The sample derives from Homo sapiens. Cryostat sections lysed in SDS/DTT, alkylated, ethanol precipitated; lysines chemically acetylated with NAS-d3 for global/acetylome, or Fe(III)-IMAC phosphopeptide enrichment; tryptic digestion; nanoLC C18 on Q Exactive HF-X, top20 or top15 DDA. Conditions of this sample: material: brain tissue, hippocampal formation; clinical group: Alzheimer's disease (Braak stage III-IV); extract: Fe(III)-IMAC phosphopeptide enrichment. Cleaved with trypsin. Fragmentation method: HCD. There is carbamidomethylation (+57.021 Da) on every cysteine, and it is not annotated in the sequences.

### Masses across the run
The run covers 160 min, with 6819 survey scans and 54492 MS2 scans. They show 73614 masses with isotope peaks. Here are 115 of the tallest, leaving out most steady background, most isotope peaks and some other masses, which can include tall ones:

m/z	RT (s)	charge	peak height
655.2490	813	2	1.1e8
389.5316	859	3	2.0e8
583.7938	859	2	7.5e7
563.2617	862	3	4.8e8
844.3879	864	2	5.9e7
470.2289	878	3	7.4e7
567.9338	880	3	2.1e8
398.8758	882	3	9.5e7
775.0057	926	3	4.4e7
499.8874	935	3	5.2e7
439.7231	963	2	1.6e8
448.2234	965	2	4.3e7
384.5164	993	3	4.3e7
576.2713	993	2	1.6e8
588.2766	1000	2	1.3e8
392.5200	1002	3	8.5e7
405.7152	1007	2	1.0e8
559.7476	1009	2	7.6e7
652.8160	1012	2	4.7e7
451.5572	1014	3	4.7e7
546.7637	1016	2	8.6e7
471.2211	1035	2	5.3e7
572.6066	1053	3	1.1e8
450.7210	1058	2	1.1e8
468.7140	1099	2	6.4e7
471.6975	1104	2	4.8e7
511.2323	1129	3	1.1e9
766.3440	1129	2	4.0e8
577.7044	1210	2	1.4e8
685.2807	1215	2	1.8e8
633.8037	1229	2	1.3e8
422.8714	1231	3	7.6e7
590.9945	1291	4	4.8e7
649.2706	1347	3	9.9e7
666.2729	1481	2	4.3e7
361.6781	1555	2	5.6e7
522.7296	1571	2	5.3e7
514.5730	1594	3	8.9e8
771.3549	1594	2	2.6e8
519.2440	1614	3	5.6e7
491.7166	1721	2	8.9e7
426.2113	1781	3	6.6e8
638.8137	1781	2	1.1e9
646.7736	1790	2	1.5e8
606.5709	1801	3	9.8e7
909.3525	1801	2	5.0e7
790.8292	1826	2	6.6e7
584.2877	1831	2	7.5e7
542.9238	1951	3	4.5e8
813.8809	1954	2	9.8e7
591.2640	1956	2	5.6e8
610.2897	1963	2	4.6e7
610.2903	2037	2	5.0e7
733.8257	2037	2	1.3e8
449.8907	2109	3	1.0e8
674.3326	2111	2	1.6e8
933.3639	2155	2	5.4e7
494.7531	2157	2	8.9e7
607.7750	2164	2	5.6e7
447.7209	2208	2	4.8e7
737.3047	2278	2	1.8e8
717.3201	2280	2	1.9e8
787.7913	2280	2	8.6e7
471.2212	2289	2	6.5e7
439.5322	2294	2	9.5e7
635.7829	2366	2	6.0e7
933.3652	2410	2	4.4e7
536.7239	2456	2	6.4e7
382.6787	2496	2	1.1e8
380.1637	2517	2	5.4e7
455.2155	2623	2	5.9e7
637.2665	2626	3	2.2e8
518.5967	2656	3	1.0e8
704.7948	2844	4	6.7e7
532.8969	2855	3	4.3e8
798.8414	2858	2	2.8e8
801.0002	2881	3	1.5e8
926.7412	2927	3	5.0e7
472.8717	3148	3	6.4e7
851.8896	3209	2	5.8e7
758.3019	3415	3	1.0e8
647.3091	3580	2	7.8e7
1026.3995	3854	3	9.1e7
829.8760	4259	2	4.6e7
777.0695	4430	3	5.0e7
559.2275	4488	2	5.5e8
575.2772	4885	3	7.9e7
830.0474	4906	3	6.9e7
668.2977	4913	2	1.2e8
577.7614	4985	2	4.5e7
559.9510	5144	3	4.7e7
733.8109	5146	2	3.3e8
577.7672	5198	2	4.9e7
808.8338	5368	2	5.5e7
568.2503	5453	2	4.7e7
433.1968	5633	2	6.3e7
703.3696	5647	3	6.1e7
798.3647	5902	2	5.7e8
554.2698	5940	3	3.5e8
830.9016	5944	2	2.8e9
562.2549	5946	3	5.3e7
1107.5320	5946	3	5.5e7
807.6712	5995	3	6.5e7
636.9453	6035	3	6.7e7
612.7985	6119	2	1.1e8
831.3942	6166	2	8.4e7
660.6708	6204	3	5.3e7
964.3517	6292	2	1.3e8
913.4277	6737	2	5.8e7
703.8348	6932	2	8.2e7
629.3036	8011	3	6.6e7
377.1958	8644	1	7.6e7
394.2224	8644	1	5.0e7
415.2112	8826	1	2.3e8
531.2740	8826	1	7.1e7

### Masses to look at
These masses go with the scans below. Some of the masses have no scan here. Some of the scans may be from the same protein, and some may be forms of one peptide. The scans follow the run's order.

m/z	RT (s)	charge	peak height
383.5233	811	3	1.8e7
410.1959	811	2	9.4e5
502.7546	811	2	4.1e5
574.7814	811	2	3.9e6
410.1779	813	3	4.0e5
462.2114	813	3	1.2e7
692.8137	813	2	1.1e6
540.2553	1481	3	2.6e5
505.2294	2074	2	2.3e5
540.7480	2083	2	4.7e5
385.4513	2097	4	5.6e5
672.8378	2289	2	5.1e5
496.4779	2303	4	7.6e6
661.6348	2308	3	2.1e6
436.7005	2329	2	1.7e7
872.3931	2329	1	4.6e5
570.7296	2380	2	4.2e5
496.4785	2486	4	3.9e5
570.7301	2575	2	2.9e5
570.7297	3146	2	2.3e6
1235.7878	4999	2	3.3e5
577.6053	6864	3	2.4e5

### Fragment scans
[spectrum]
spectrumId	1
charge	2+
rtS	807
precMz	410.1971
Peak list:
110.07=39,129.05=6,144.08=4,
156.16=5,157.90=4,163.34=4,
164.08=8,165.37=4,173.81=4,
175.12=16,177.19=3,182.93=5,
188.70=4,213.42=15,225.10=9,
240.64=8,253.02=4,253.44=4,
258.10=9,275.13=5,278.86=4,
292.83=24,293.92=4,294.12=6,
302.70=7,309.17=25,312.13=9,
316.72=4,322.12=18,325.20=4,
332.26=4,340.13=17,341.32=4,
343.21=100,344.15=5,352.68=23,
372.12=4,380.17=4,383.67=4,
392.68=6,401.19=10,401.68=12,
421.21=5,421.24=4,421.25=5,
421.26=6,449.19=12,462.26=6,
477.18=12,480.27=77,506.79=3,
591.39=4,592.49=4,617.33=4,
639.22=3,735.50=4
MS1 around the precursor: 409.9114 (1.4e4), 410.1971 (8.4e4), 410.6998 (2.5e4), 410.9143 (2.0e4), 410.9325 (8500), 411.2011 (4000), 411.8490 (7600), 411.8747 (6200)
Ranked matches:
1. DSHHPAR [0.99]
Annotated peaks:
- 110.07: immonium H
- 175.12: y1
- 225.10: internal-SH
- 240.64: y4++
- 275.13: internal-HH
- 309.17: y5++
- 312.13: a3
- 322.12: b3-H2O
- 325.20: y3-H2O
- 340.13: b3
- 343.21: y3
- 352.68: y6++
- 401.19: parent-H2O++
- 401.68: parent-NH3++
- 449.19: a4
- 462.26: y4-H2O
- 477.18: b4
- 480.27: y4
- 617.33: y5

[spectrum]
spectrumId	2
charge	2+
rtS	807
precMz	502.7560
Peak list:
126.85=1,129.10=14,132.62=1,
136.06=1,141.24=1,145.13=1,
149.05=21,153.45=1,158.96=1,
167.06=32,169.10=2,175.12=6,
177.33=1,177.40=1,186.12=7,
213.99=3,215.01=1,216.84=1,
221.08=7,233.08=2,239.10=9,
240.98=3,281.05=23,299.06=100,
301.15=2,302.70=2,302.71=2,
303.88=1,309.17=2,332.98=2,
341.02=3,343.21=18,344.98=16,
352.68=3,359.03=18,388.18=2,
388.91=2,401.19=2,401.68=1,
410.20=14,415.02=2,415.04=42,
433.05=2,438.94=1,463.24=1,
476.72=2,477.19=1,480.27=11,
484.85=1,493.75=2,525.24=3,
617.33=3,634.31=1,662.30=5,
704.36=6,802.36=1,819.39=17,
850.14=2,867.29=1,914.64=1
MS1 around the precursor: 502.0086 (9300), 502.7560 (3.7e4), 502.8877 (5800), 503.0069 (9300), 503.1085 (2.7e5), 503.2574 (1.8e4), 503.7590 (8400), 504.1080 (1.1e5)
Relative to scan 1, the neutral mass is about 185.12 Da heavier. Shared peaks include that scan's y1, y3, y4, y5, y5++ and y6++. Moved by the same mass: that scan's b3 to 525.24 (b5 here), b4 to 662.30 (b6 here).
Ranked matches:
1. GKDSHHPAR [0.99]
Annotated peaks:
- 169.10: b2-NH3
- 175.12: y1
- 186.12: b2
- 301.15: b3
- 309.17: y5++
- 343.21: y3
- 352.68: y6++
- 388.18: b4
- 401.19: y7-H2O++
- 401.68: y7-NH3++
- 410.20: y7++
- 463.24: y4-NH3
- 477.19: internal-DSHH
- 480.27: y4
- 493.75: parent-H2O++
- 525.24: b5
- 617.33: y5
- 634.31: a6
- 662.30: b6
- 704.36: y6
- 802.36: y7-NH3
- 819.39: y7

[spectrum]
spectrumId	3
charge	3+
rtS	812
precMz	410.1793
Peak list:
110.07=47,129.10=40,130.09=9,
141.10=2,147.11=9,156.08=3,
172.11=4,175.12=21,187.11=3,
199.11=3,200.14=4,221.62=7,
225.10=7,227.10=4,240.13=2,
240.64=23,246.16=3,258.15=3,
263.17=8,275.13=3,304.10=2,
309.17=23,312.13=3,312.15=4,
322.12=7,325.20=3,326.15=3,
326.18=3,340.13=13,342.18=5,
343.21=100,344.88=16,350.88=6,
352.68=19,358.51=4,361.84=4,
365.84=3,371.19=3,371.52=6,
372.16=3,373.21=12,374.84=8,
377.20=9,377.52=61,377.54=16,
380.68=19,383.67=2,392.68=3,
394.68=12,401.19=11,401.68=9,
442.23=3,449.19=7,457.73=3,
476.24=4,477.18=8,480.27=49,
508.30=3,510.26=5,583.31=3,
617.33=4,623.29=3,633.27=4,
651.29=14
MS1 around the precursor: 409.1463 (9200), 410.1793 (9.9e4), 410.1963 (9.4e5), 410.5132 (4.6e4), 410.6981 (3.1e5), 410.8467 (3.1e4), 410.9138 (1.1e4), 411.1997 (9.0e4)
Compared with scan 2, the neutral mass is about 224.02 Da heavier. Recurring here: that scan's y1, y3, y4, y5, y5++ and y6++.
Ranked matches:
1. GS[Phospho]GKDSHHPAR [0.80]
2. GSGKDS[Phospho]HHPAR [0.20]
The peaks do not settle the modification site.
Annotated peaks, taking the likeliest candidate:
- 110.07: immonium H
- 172.11: y3++
- 175.12: y1
- 225.10: internal-SH
- 240.64: y4++
- 246.16: y2
- 275.13: internal-HH
- 309.17: y5++
- 322.12: internal-DSH-H2O
- 325.20: y3-H2O
- 326.15: b7-H3PO4++
- 326.18: y3-NH3
- 340.13: internal-DSH
- 343.21: y3
- 352.68: y6++
- 377.52: parent-H3PO4+++
- 394.68: b8-H3PO4++
- 401.19: y7-H2O++
- 401.68: y7-NH3++
- 477.18: internal-DSHH
- 480.27: y4
- 617.33: y5
- 651.29: b7-H3PO4

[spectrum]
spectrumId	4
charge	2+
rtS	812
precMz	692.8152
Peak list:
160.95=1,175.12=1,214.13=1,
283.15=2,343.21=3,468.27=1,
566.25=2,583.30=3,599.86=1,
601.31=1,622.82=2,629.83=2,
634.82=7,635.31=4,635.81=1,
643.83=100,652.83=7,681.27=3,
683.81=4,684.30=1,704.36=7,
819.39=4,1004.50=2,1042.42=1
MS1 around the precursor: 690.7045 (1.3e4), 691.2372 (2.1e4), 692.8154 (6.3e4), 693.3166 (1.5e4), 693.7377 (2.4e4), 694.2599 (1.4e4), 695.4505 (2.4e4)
Compared with scan 2, the neutral mass is about 380.12 Da heavier. Recurring here: that scan's y1, y3, y6 and y7. Moved by the same mass: scan 2's b2 to 566.25 (b5 here), b3 to 681.27 (b6 here), b6 to 1042.42 (b9 here).
Ranked matches:
1. RGS[Phospho]GKDSHHPAR [0.99]
Annotated peaks:
- 175.12: y1
- 214.13: b2
- 283.15: b3-H3PO4
- 343.21: y3
- 468.27: b5-H3PO4
- 566.25: b5
- 583.30: b6-H3PO4
- 643.83: parent-H3PO4++
- 681.27: b6
- 683.81: parent-H2O++
- 684.30: parent-NH3++
- 704.36: y6
- 819.39: y7
- 1004.50: y9
- 1042.42: b9

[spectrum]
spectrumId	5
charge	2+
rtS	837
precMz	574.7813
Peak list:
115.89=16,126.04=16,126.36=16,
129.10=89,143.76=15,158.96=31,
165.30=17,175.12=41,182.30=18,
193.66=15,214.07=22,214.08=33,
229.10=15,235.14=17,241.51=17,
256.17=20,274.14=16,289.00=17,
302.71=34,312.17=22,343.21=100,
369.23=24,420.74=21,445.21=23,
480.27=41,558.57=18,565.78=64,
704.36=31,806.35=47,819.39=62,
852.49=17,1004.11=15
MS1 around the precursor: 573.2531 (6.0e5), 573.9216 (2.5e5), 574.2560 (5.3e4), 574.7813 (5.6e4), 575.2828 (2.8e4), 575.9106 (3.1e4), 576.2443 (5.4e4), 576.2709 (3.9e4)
Against scan 2, the neutral mass is about 144.05 Da heavier. The two peak together, so the shorter may have broken off the longer in the ion source. The peaks in common include that scan's y1, y3, y4, y6 and y7. Moved by the same mass: scan 2's b3 to 445.21 (b5 here), b6 to 806.35 (b8 here).
Ranked matches:
1. GSGKDSHHPAR [0.99]
Annotated peaks:
- 175.12: y1
- 312.17: b4-H2O
- 343.21: y3
- 445.21: b5
- 480.27: y4
- 565.78: parent-H2O++
- 704.36: y6
- 806.35: b8
- 819.39: y7

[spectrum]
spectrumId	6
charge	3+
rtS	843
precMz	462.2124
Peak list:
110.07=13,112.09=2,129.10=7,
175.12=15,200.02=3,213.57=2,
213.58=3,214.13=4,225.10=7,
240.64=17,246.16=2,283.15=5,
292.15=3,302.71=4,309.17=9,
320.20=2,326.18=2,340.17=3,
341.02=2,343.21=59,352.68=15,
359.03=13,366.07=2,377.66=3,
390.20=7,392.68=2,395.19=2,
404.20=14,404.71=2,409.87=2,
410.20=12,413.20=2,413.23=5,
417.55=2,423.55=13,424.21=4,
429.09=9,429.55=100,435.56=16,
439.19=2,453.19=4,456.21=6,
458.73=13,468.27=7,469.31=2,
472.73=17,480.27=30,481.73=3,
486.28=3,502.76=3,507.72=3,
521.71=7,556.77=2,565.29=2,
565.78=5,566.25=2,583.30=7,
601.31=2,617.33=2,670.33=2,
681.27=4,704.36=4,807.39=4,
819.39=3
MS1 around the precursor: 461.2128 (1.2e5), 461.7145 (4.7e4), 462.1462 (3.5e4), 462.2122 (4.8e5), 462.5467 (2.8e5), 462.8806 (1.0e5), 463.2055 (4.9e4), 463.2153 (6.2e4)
Same neutral mass as scan 4, at another charge. The peaks in common include scan 4's b2, b5, b6, y1, y3, y6 and y7.
Ranked matches:
1. RGS[Phospho]GKDSHHPAR [0.99]
Annotated peaks:
- 110.07: immonium H
- 112.09: immonium R-NH3
- 175.12: y1
- 214.13: b2
- 225.10: internal-SH
- 240.64: y4++
- 246.16: y2
- 283.15: b3-H3PO4
- 292.15: b6-H3PO4++
- 309.17: y5++
- 326.18: y3-NH3
- 340.17: b4-H3PO4
- 343.21: y3
- 352.68: y6++
- 404.20: b8-H3PO4++
- 410.20: y7++
- 429.55: parent-H3PO4+++
- 453.19: b8++
- 456.21: parent-H2O+++
- 468.27: b5-H3PO4
- 472.73: b9-H3PO4++
- 480.27: y4
- 502.76: y9++
- 521.71: b9++
- 556.77: b11-H3PO4++
- 565.78: y11-H3PO4++
- 566.25: b5
- 583.30: b6-H3PO4
- 617.33: y5
- 670.33: b7-H3PO4
- 681.27: b6
- 704.36: y6
- 807.39: b8-H3PO4
- 819.39: y7

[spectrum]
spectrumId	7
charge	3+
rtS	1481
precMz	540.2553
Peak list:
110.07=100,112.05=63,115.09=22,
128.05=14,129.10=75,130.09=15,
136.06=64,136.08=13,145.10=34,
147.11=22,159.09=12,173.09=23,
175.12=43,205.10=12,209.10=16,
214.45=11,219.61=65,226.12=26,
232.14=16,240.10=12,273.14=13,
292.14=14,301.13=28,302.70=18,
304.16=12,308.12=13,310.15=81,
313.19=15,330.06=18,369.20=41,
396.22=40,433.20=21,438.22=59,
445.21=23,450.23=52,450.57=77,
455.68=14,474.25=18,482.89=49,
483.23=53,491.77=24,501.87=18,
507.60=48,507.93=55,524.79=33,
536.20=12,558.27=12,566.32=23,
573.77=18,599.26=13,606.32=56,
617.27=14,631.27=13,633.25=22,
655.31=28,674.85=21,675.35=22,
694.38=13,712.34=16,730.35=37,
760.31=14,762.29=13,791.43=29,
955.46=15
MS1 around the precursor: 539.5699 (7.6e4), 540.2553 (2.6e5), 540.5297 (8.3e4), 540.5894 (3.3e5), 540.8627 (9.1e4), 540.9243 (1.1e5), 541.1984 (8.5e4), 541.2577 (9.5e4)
Ranked matches:
1. TAHYGSLPQKS[Phospho]HGR [0.99]
Annotated peaks:
- 110.07: immonium H
- 136.08: immonium Y
- 145.10: a2
- 173.09: b2
- 175.12: y1
- 209.10: internal-AH
- 219.61: y4-H3PO4++
- 226.12: internal-PQ
- 232.14: y2
- 273.14: internal-HY-CO
- 292.14: b3-H2O
- 301.13: internal-HY
- 308.12: internal-YGS
- 310.15: b3
- 369.20: y3
- 396.22: y7-H3PO4++
- 438.22: y4-H3PO4
- 445.21: y7++
- 482.89: y12+++
- 483.23: y12+++ isotope
- 507.60: parent-H3PO4+++
- 507.93: parent-H3PO4+++ isotope
- 524.79: y10-H3PO4++
- 536.20: y4
- 566.32: y5-H3PO4
- 573.77: y10++
- 599.26: b6-H2O
- 606.32: y11-H3PO4++
- 617.27: b6
- 655.31: y11++
- 674.85: y12-H3PO4++
- 675.35: y12-H3PO4++ isotope
- 694.38: y6-H3PO4
- 712.34: b7-H2O
- 730.35: b7
- 791.43: y7-H3PO4
- 955.46: b9

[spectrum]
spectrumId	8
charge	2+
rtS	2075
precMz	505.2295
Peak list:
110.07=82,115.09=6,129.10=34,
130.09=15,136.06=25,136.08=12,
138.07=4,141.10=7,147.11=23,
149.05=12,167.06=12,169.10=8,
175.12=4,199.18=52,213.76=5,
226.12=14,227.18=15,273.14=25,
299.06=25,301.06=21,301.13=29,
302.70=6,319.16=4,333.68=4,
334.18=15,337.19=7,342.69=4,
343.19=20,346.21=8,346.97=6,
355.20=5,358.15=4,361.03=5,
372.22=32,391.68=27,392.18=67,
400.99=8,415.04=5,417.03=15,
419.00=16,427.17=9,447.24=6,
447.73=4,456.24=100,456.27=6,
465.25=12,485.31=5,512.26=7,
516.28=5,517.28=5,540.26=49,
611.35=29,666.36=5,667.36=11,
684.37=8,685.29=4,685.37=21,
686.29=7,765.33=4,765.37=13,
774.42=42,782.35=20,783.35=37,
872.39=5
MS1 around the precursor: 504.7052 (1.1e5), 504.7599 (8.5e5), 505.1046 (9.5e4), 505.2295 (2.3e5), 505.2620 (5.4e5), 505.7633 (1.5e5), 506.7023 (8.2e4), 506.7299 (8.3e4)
Ranked matches:
1. HYGS[Phospho]LPQK [0.99]
Annotated peaks:
- 110.07: immonium H
- 129.10: y1-H2O
- 130.09: y1-NH3
- 136.08: immonium Y
- 147.11: y1
- 226.12: internal-PQ
- 273.14: a2
- 301.13: b2
- 319.16: b6-H3PO4++
- 355.20: y3-NH3
- 358.15: b3
- 372.22: y3
- 427.17: b4-H3PO4
- 456.24: parent-H3PO4++
- 485.31: y4
- 540.26: b5-H3PO4
- 611.35: y6-H3PO4
- 765.37: b7-H3PO4
- 774.42: y7-H3PO4
- 872.39: y7

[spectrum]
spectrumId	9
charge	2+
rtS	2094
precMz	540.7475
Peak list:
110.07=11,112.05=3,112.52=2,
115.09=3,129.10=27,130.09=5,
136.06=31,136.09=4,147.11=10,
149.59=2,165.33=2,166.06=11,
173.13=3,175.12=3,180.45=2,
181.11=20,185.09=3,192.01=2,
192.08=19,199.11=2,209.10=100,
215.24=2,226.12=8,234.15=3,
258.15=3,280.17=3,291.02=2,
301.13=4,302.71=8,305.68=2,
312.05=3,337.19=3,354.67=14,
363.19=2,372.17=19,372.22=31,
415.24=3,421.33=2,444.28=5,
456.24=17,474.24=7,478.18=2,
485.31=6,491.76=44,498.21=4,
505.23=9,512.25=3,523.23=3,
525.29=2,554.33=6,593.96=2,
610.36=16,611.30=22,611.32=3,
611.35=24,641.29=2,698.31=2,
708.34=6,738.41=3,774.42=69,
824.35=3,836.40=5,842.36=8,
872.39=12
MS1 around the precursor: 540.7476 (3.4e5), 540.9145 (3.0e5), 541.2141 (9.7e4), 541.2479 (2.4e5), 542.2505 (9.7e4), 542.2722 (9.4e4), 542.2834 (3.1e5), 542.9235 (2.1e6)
Against scan 8, this peptide measures about 71.04 Da heavier. The peaks in common include scan 8's y1, y3, y4 and y7. Moved by the same mass: that scan's b2 to 372.17 (b3 here).
Ranked matches:
1. AHYGS[Phospho]LPQK [0.99]
Annotated peaks:
- 110.07: immonium H
- 129.10: y1-H2O
- 130.09: y1-NH3
- 147.11: y1
- 181.11: a2
- 209.10: b2
- 226.12: internal-PQ
- 258.15: y2-NH3
- 301.13: internal-HY
- 372.17: b3
- 372.22: y3
- 456.24: y8-H3PO4++
- 485.31: y4
- 491.76: parent-H3PO4++
- 498.21: b5-H3PO4
- 505.23: y8++
- 554.33: y5-H3PO4
- 611.30: b6-H3PO4
- 611.35: y6-H3PO4
- 774.42: y7-H3PO4
- 836.40: b8-H3PO4
- 872.39: y7

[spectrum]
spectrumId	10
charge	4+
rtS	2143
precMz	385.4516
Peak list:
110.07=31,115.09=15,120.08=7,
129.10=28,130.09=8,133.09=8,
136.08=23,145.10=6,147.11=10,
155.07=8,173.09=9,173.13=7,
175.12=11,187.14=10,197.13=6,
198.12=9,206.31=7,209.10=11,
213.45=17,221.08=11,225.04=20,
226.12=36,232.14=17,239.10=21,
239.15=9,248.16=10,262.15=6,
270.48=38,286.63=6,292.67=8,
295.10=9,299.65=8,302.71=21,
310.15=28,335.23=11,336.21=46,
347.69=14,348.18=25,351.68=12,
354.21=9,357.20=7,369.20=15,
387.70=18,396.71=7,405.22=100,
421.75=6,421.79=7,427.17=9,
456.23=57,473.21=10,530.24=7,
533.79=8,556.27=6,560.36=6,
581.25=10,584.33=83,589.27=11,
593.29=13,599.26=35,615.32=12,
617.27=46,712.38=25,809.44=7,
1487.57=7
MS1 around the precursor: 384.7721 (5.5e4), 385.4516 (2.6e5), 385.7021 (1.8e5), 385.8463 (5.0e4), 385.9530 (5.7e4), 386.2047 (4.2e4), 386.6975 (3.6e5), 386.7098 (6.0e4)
Against scan 7, the neutral mass is about 79.97 Da lighter. The peaks in common include that scan's b2, b3, b6, y1, y2 and y3. Shifted by that mass, divided by the ion's charge: that scan's y4 to 456.23, y7++ to 405.22, y10++ to 533.79, y11++ to 615.32.
Ranked matches:
1. TAHYGSLPQKSHGR [0.99]
Annotated peaks:
- 110.07: immonium H
- 136.08: immonium Y
- 145.10: a2
- 173.09: b2
- 175.12: y1
- 198.12: internal-PQ-CO
- 209.10: internal-AH
- 226.12: internal-PQ
- 232.14: y2
- 270.48: y7+++
- 292.67: y5++
- 310.15: b3
- 347.69: y6-H2O++
- 348.18: y6-NH3++
- 354.21: internal-PQK
- 369.20: y3
- 396.71: y7-NH3++
- 405.22: y7++
- 456.23: y4
- 473.21: b4
- 530.24: b5
- 533.79: y10++
- 584.33: y5
- 589.27: a6
- 599.26: b6-H2O
- 615.32: y11++
- 617.27: b6
- 712.38: y6
- 809.44: y7

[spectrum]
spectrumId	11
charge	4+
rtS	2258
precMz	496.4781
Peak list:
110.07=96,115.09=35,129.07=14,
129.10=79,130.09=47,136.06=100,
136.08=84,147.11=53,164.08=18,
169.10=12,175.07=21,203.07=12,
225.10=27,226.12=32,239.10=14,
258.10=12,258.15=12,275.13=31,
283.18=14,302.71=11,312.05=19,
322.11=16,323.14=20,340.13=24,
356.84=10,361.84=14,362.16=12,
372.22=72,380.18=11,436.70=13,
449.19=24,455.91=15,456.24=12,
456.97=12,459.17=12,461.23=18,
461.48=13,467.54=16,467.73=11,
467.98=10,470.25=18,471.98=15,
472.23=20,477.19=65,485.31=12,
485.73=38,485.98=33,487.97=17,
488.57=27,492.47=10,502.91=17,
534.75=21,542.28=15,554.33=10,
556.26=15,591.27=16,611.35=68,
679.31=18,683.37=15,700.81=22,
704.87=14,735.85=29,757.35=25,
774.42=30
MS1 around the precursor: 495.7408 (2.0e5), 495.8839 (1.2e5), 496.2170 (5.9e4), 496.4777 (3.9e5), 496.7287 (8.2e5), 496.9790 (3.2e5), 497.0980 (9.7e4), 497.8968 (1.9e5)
Ranked matches:
1. DSHHPARTAHYGS[Phospho]LPQK isolated at M+1 [0.90]
Annotated peaks:
- 110.07: immonium H
- 129.10: y1-H2O
- 130.09: y1-NH3
- 136.08: immonium Y
- 147.11: y1
- 169.10: internal-PA
- 175.07: a2
- 203.07: b2
- 225.10: internal-SH
- 226.12: internal-PQ
- 239.10: b4++
- 258.15: y2-NH3
- 275.13: internal-HH
- 322.11: b3-H2O
- 323.14: b6++
- 340.13: b3
- 362.16: internal-SHH
- 372.22: y3
- 436.70: y7++
- 449.19: a4
- 456.24: y8-H3PO4++
- 459.17: b4-H2O
- 477.19: b4
- 485.31: y4
- 542.28: y10-H3PO4++
- 554.33: y5-H3PO4
- 591.27: y10++
- 611.35: y6-H3PO4
- 774.42: y7-H3PO4

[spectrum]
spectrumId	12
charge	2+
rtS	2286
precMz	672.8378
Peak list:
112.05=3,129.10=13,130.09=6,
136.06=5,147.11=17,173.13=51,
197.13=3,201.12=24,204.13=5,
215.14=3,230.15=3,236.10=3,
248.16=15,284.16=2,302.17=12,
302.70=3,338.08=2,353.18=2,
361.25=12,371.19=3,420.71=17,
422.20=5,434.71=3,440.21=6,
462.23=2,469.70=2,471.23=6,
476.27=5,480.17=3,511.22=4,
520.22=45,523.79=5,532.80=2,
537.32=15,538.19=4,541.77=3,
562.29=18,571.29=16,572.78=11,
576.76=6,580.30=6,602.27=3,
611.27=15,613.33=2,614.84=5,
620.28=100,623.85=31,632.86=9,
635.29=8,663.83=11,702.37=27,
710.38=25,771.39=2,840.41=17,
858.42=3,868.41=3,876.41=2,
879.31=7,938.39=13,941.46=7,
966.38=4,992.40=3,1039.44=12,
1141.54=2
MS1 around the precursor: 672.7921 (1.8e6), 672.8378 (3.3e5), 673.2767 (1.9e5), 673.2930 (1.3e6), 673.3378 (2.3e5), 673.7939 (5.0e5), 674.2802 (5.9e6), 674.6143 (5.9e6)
Ranked matches:
1. VTPRT[Phospho]PPPSQGK [0.75]
2. something else [0.25]
Annotated peaks:
- 129.10: y1-H2O
- 130.09: y1-NH3
- 147.11: y1
- 173.13: a2
- 201.12: b2
- 204.13: y2
- 523.79: y10-H3PO4++
- 537.32: b5-H3PO4
- 572.78: y10++
- 613.33: y6
- 623.85: parent-H3PO4++
- 635.29: b5
- 663.83: parent-H2O++
- 710.38: y7
- 1141.54: b10

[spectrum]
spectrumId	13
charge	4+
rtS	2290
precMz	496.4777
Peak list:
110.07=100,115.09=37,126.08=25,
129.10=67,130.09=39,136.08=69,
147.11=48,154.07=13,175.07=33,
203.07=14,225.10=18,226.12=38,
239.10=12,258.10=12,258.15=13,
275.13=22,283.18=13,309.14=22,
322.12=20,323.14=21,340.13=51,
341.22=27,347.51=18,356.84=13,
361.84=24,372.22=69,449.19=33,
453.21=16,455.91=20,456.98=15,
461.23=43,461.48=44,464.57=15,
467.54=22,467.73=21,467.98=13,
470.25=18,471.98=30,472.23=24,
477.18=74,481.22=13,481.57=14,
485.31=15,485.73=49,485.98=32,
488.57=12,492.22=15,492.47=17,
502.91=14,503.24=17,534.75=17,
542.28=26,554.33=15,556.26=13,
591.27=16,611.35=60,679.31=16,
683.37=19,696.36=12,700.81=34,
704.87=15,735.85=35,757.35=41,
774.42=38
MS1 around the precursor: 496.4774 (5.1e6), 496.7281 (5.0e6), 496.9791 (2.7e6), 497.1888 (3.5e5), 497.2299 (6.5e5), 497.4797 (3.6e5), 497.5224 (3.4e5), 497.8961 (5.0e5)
Ranked matches:
1. DSHHPARTAHYGS[Phospho]LPQK isolated at M+1 [0.90]
Annotated peaks:
- 110.07: immonium H
- 129.10: y1-H2O
- 130.09: y1-NH3
- 136.08: immonium Y
- 147.11: y1
- 175.07: a2
- 203.07: b2
- 225.10: internal-SH
- 226.12: internal-PQ
- 239.10: b4++
- 258.15: y2-NH3
- 275.13: internal-HH
- 322.12: b3-H2O
- 323.14: b6++
- 340.13: b3
- 372.22: y3
- 449.19: a4
- 477.18: b4
- 485.31: y4
- 542.28: y10-H3PO4++
- 554.33: y5-H3PO4
- 591.27: y10++
- 611.35: y6-H3PO4
- 774.42: y7-H3PO4

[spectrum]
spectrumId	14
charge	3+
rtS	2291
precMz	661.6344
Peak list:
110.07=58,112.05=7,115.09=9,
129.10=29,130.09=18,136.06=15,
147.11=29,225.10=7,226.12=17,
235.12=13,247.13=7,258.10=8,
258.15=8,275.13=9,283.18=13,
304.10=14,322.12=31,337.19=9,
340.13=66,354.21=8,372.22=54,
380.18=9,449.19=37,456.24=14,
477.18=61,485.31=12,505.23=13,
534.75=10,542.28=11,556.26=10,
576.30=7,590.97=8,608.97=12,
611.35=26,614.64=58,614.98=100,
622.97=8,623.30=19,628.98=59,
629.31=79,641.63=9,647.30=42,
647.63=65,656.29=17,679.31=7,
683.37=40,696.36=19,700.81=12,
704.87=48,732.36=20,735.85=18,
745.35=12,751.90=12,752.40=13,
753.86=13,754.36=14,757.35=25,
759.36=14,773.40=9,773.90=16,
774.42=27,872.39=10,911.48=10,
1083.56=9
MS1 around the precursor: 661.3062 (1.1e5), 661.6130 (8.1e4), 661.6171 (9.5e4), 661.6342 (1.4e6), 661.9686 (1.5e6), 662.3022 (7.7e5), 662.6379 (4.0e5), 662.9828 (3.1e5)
Ranked matches:
1. DSHHPARTAHYGS[Phospho]LPQK isolated at M+1 [0.90]
Annotated peaks:
- 110.07: immonium H
- 129.10: y1-H2O
- 130.09: y1-NH3
- 147.11: y1
- 258.15: y2-NH3
- 322.12: b3-H2O
- 340.13: b3
- 354.21: y3-H2O
- 372.22: y3
- 449.19: a4
- 456.24: y8-H3PO4++
- 477.18: b4
- 485.31: y4
- 505.23: y8++
- 542.28: y10-H3PO4++
- 611.35: y6-H3PO4
- 774.42: y7-H3PO4
- 872.39: y7
- 911.48: y8-H3PO4
- 1083.56: y10-H3PO4

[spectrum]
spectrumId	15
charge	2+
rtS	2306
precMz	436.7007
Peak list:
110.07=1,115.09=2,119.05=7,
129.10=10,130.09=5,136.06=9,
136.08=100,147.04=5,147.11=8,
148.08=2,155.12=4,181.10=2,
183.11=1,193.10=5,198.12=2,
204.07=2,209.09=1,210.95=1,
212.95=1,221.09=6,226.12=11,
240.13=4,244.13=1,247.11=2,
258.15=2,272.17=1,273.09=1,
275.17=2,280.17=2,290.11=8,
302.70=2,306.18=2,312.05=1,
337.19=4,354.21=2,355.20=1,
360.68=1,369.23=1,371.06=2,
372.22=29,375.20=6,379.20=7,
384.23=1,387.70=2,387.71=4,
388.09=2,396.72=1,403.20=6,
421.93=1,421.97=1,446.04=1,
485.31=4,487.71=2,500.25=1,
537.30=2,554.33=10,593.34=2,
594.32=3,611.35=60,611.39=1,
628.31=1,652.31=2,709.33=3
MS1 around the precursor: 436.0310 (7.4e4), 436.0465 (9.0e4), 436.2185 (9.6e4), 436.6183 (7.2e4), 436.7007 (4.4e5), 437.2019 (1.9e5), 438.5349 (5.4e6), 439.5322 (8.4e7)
Relative to scan 8, the neutral mass is about 137.06 Da lighter. Shared peaks include that scan's y1, y3 and y4. Moved by the same mass: that scan's b3 to 221.09 (b2 here).
Ranked matches:
1. YGS[Phospho]LPQK [0.99]
Annotated peaks:
- 129.10: y1-H2O
- 130.09: y1-NH3
- 136.08: immonium Y
- 147.11: y1
- 193.10: a2
- 198.12: internal-PQ-CO
- 221.09: b2
- 226.12: internal-PQ
- 258.15: y2-NH3
- 275.17: y2
- 290.11: b3-H3PO4
- 306.18: y6-H3PO4++
- 354.21: y3-H2O
- 355.20: y3-NH3
- 372.22: y3
- 387.71: parent-H3PO4++
- 388.09: b3
- 403.20: b4-H3PO4
- 485.31: y4
- 500.25: b5-H3PO4
- 554.33: y5-H3PO4
- 611.35: y6-H3PO4
- 628.31: b6-H3PO4
- 652.31: y5
- 709.33: y6

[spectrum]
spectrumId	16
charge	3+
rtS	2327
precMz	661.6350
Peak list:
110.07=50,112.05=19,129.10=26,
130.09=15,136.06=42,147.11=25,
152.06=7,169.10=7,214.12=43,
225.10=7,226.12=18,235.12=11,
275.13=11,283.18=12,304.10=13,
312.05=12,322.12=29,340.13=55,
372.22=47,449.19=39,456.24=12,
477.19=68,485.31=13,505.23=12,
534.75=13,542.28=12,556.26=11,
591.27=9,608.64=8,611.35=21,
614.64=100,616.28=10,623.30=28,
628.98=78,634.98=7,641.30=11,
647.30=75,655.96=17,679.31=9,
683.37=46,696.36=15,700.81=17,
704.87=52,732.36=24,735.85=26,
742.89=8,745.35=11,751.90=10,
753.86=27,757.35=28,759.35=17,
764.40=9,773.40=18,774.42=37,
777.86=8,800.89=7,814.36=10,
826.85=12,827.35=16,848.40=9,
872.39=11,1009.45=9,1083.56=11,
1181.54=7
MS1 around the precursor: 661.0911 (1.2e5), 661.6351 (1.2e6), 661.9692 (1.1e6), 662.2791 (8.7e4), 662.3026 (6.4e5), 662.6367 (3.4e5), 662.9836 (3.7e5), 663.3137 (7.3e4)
Ranked matches:
1. DSHHPARTAHYGS[Phospho]LPQK isolated at M+1 [0.85]
2. something else [0.15]
Annotated peaks:
- 110.07: immonium H
- 129.10: y1-H2O
- 130.09: y1-NH3
- 147.11: y1
- 322.12: b3-H2O
- 340.13: b3
- 372.22: y3
- 449.19: a4
- 456.24: y8-H3PO4++
- 477.19: b4
- 485.31: y4
- 505.23: y8++
- 542.28: y10-H3PO4++
- 591.27: y10++
- 611.35: y6-H3PO4
- 774.42: y7-H3PO4
- 872.39: y7
- 1009.45: y8
- 1083.56: y10-H3PO4
- 1181.54: y10

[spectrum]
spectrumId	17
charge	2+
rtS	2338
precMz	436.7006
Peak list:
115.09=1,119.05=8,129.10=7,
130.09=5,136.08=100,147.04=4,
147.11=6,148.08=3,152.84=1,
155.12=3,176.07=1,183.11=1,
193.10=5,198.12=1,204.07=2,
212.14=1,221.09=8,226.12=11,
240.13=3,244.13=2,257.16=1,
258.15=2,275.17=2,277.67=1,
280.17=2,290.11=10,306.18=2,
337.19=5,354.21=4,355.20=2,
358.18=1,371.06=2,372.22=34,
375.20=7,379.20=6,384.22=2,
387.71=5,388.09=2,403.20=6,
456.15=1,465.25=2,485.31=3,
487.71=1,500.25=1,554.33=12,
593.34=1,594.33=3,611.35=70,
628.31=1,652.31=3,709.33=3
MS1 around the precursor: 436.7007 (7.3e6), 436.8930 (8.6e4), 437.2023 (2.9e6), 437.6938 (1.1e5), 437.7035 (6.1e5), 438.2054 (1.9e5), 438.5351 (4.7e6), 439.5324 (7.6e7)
The same precursor as scan 15. Recurring here: scan 15's b2, b3, y1, y2, y3, y4, y5 and y6.
Ranked matches:
1. YGS[Phospho]LPQK [0.99]
Annotated peaks:
- 129.10: y1-H2O
- 130.09: y1-NH3
- 136.08: immonium Y
- 147.11: y1
- 193.10: a2
- 198.12: internal-PQ-CO
- 221.09: b2
- 226.12: internal-PQ
- 257.16: y2-H2O
- 258.15: y2-NH3
- 275.17: y2
- 277.67: y5-H3PO4++
- 290.11: b3-H3PO4
- 306.18: y6-H3PO4++
- 354.21: y3-H2O
- 355.20: y3-NH3
- 372.22: y3
- 387.71: parent-H3PO4++
- 388.09: b3
- 403.20: b4-H3PO4
- 485.31: y4
- 500.25: b5-H3PO4
- 554.33: y5-H3PO4
- 611.35: y6-H3PO4
- 628.31: b6-H3PO4
- 652.31: y5
- 709.33: y6

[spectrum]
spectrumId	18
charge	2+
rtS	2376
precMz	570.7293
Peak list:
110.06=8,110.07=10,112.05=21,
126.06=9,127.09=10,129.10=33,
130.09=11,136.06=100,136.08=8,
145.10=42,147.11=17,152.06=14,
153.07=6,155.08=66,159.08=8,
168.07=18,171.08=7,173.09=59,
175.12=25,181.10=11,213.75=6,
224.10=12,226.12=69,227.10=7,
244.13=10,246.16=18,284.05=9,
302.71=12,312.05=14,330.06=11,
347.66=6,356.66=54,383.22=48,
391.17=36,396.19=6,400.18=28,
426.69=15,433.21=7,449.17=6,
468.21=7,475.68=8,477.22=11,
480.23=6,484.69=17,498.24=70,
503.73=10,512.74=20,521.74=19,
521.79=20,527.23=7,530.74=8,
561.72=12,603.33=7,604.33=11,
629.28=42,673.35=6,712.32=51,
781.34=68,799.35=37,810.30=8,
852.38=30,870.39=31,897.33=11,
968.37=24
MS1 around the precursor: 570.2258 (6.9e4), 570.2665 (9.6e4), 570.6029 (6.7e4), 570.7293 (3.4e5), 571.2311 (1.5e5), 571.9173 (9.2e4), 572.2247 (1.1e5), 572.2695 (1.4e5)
Ranked matches:
1. ATAST[Phospho]MDHAR [0.99]
Annotated peaks:
- 110.07: immonium H
- 145.10: a2
- 155.08: b2-H2O
- 159.08: internal-AS
- 173.09: b2
- 175.12: y1
- 226.12: b3-H2O
- 244.13: b3
- 246.16: y2
- 356.66: y6-H3PO4++
- 383.22: y3
- 400.18: y7-H3PO4++
- 449.17: y7++
- 475.68: y8-H2O++
- 480.23: y4-H2O
- 484.69: y8++
- 498.24: y4
- 521.74: parent-H3PO4++
- 561.72: parent-H2O++
- 629.28: y5
- 712.32: y6-H3PO4
- 799.35: y7-H3PO4
- 810.30: y6
- 870.39: y8-H3PO4
- 897.33: y7
- 968.37: y8

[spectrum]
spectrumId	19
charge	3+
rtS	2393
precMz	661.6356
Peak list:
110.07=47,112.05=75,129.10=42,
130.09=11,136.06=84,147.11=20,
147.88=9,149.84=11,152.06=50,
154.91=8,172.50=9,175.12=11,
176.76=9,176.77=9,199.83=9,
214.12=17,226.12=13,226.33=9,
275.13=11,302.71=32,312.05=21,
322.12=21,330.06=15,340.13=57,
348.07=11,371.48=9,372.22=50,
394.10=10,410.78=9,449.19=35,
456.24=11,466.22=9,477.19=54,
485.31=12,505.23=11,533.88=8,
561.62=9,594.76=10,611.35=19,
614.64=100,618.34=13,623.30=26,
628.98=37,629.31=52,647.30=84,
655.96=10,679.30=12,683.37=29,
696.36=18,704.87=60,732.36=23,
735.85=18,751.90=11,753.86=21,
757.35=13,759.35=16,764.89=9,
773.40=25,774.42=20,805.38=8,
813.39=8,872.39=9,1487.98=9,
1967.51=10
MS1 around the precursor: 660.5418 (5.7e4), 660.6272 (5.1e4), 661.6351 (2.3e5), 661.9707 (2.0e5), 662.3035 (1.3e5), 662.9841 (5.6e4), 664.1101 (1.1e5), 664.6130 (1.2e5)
Ranked matches:
1. DSHHPARTAHYGS[Phospho]LPQK isolated at M+1 [0.90]
Annotated peaks:
- 110.07: immonium H
- 129.10: y1-H2O
- 130.09: y1-NH3
- 147.11: y1
- 322.12: b3-H2O
- 340.13: b3
- 372.22: y3
- 449.19: a4
- 456.24: y8-H3PO4++
- 477.19: b4
- 485.31: y4
- 505.23: y8++
- 611.35: y6-H3PO4
- 774.42: y7-H3PO4
- 813.39: y14-NH3++
- 872.39: y7

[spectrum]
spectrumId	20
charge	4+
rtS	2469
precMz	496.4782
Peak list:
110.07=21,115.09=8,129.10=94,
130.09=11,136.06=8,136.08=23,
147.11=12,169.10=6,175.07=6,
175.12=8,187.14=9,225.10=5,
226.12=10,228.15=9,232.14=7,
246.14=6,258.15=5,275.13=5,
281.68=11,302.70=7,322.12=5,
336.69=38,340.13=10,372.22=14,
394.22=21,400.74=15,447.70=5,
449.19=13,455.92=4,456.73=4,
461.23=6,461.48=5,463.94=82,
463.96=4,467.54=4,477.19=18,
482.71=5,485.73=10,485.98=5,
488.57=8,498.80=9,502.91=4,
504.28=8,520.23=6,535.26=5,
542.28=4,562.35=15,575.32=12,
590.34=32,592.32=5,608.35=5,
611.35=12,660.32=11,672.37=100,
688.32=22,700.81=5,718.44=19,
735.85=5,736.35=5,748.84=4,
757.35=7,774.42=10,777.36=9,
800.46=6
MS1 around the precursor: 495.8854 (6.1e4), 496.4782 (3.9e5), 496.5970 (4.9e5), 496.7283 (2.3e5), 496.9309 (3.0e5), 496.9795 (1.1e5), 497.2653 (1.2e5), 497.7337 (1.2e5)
Ranked matches:
1. DSHHPARTAHYGS[Phospho]LPQK isolated at M+1 [0.60]
2. something else [0.40]
Annotated peaks:
- 110.07: immonium H
- 129.10: y1-H2O
- 130.09: y1-NH3
- 136.08: immonium Y
- 147.11: y1
- 175.07: a2
- 258.15: y2-NH3
- 322.12: b3-H2O
- 340.13: b3
- 372.22: y3
- 449.19: a4
- 477.19: b4
- 542.28: y10-H3PO4++
- 611.35: y6-H3PO4
- 660.32: y11-H2O++
- 774.42: y7-H3PO4

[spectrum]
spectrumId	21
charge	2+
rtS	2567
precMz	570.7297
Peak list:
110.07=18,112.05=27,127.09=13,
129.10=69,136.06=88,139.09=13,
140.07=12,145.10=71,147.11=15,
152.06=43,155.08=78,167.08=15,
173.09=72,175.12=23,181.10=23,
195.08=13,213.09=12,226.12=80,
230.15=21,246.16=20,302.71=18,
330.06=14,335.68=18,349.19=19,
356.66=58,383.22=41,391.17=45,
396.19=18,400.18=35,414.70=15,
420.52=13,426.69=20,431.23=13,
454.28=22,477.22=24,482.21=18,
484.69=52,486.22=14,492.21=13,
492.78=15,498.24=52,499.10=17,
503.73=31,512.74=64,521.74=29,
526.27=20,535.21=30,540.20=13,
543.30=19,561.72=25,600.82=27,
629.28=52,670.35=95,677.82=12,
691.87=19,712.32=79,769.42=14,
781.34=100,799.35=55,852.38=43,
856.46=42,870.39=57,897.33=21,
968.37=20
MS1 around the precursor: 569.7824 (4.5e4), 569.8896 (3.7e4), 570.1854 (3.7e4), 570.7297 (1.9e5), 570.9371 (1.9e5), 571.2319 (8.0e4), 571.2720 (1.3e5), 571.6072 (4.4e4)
Same precursor as scan 18, but 3 min later. Shared peaks include scan 18's y1, y2, y3, y4, y5, y7, y8 and y8++.
Ranked matches:
1. ATAST[Phospho]MDHAR [0.98]
Annotated peaks:
- 110.07: immonium H
- 145.10: a2
- 155.08: b2-H2O
- 173.09: b2
- 175.12: y1
- 226.12: b3-H2O
- 246.16: y2
- 356.66: y6-H3PO4++
- 383.22: y3
- 400.18: y7-H3PO4++
- 484.69: y8++
- 486.22: y9-H3PO4++
- 498.24: y4
- 521.74: parent-H3PO4++
- 535.21: y9++
- 561.72: parent-H2O++
- 629.28: y5
- 712.32: y6-H3PO4
- 799.35: y7-H3PO4
- 870.39: y8-H3PO4
- 897.33: y7
- 968.37: y8

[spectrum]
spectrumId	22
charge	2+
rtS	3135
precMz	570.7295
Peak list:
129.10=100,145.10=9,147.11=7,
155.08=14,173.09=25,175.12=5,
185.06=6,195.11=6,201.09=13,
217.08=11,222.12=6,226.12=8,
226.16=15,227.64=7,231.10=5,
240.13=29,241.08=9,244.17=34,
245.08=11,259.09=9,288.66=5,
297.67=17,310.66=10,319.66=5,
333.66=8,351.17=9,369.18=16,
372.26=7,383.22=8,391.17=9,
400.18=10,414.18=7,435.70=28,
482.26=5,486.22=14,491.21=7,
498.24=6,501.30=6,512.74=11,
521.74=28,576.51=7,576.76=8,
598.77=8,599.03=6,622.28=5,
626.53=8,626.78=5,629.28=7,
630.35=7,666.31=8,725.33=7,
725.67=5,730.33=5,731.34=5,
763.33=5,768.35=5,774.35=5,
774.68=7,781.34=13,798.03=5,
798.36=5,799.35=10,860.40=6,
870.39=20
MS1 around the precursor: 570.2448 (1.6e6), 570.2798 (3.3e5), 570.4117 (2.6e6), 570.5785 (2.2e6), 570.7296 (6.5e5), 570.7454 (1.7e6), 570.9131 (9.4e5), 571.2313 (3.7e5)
The same precursor as scan 21, but 9 min later. A modification may sit on another residue here, which would move the fragments between the two sites. Recurring here: that scan's b2, y1, y3, y4 and y5.
Ranked matches:
1. ATAS[Phospho]TMDHAR [0.95]
Annotated peaks:
- 145.10: a2
- 155.08: b2-H2O
- 173.09: b2
- 175.12: y1
- 226.12: b3-H2O
- 383.22: y3
- 400.18: y7-H3PO4++
- 435.70: y8-H3PO4++
- 486.22: y9-H3PO4++
- 498.24: y4
- 521.74: parent-H3PO4++
- 629.28: y5
- 730.33: y6
- 799.35: y7-H3PO4
- 870.39: y8-H3PO4

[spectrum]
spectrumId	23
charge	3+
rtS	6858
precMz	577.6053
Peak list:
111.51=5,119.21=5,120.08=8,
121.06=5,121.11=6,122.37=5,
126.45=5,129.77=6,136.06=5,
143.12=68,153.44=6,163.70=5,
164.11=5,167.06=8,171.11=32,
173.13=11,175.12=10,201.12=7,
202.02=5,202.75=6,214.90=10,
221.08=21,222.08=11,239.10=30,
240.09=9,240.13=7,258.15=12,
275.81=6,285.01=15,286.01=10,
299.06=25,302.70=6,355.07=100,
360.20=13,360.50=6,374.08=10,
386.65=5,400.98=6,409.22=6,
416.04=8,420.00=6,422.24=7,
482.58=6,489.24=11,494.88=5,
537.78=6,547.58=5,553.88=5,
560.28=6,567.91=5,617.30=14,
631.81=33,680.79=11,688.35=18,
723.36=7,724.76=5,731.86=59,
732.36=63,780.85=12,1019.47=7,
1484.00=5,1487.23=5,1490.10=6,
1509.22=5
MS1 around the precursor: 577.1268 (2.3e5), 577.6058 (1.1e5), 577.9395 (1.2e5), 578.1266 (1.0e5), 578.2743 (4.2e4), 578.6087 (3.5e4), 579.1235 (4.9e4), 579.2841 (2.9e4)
Ranked matches:
1. GLSLSRFS[Phospho]WGAEGQR [0.95]
2. GLSLS[Phospho]RFSWGAEGQR [0.05]
The peaks do not settle the modification site.
Annotated peaks, taking the likeliest candidate:
- 120.08: immonium F
- 143.12: a2
- 171.11: b2
- 175.12: y1
- 240.13: b3-H2O
- 258.15: b3
- 360.20: y3
- 489.24: y4
- 560.28: y5
- 617.30: y6
- 631.81: y11-H3PO4++
- 680.79: y11++
- 688.35: y12-H3PO4++
- 731.86: y13-H3PO4++
- 732.36: y13-H3PO4++ isotope
- 780.85: y13++
- 1019.47: y9-H3PO4

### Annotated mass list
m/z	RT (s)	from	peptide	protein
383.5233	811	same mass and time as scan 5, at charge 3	GSGKDSHHPAR	MBP
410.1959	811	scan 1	DSHHPAR	MBP
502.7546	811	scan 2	GKDSHHPAR	MBP
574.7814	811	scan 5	GSGKDSHHPAR	MBP
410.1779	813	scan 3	GS[Phospho]GKDSHHPAR (site uncertain)	MBP
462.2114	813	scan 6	RGS[Phospho]GKDSHHPAR	MBP
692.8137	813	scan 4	RGS[Phospho]GKDSHHPAR	MBP
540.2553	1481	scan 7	TAHYGSLPQKS[Phospho]HGR	MBP
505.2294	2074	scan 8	HYGS[Phospho]LPQK	MBP
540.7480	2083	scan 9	AHYGS[Phospho]LPQK	MBP
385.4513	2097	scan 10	TAHYGSLPQKSHGR	MBP
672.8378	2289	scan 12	VTPRT[Phospho]PPPSQGK (uncertain)	MBP, if the peptide is right
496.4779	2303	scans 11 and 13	DSHHPARTAHYGS[Phospho]LPQK isolated at M+1	MBP
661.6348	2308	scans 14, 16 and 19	DSHHPARTAHYGS[Phospho]LPQK isolated at M+1	MBP
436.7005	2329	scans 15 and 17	YGS[Phospho]LPQK	MBP
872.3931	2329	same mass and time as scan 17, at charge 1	YGS[Phospho]LPQK	MBP
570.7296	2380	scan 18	ATAST[Phospho]MDHAR	MBP
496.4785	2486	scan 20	DSHHPARTAHYGS[Phospho]LPQK isolated at M+1 (uncertain)	MBP, if the peptide is right
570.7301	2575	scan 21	ATAST[Phospho]MDHAR	MBP
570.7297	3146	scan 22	ATAS[Phospho]TMDHAR	MBP
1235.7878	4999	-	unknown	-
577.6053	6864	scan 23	GLSLSRFS[Phospho]WGAEGQR (site uncertain)	MBP

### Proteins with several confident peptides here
- Scans 1, 2, 3, 4, 5, 6, 7, 8, 9, 10, 11, 13, 14, 15, 16, 17, 18, 19, 21, 22 and 23: 11 peptides of Myelin basic protein (MBP, P02686). These scans cover residues 150-159, 188-213 and 242-256 of its 304 residues. Scans 12 and 20 may belong here too.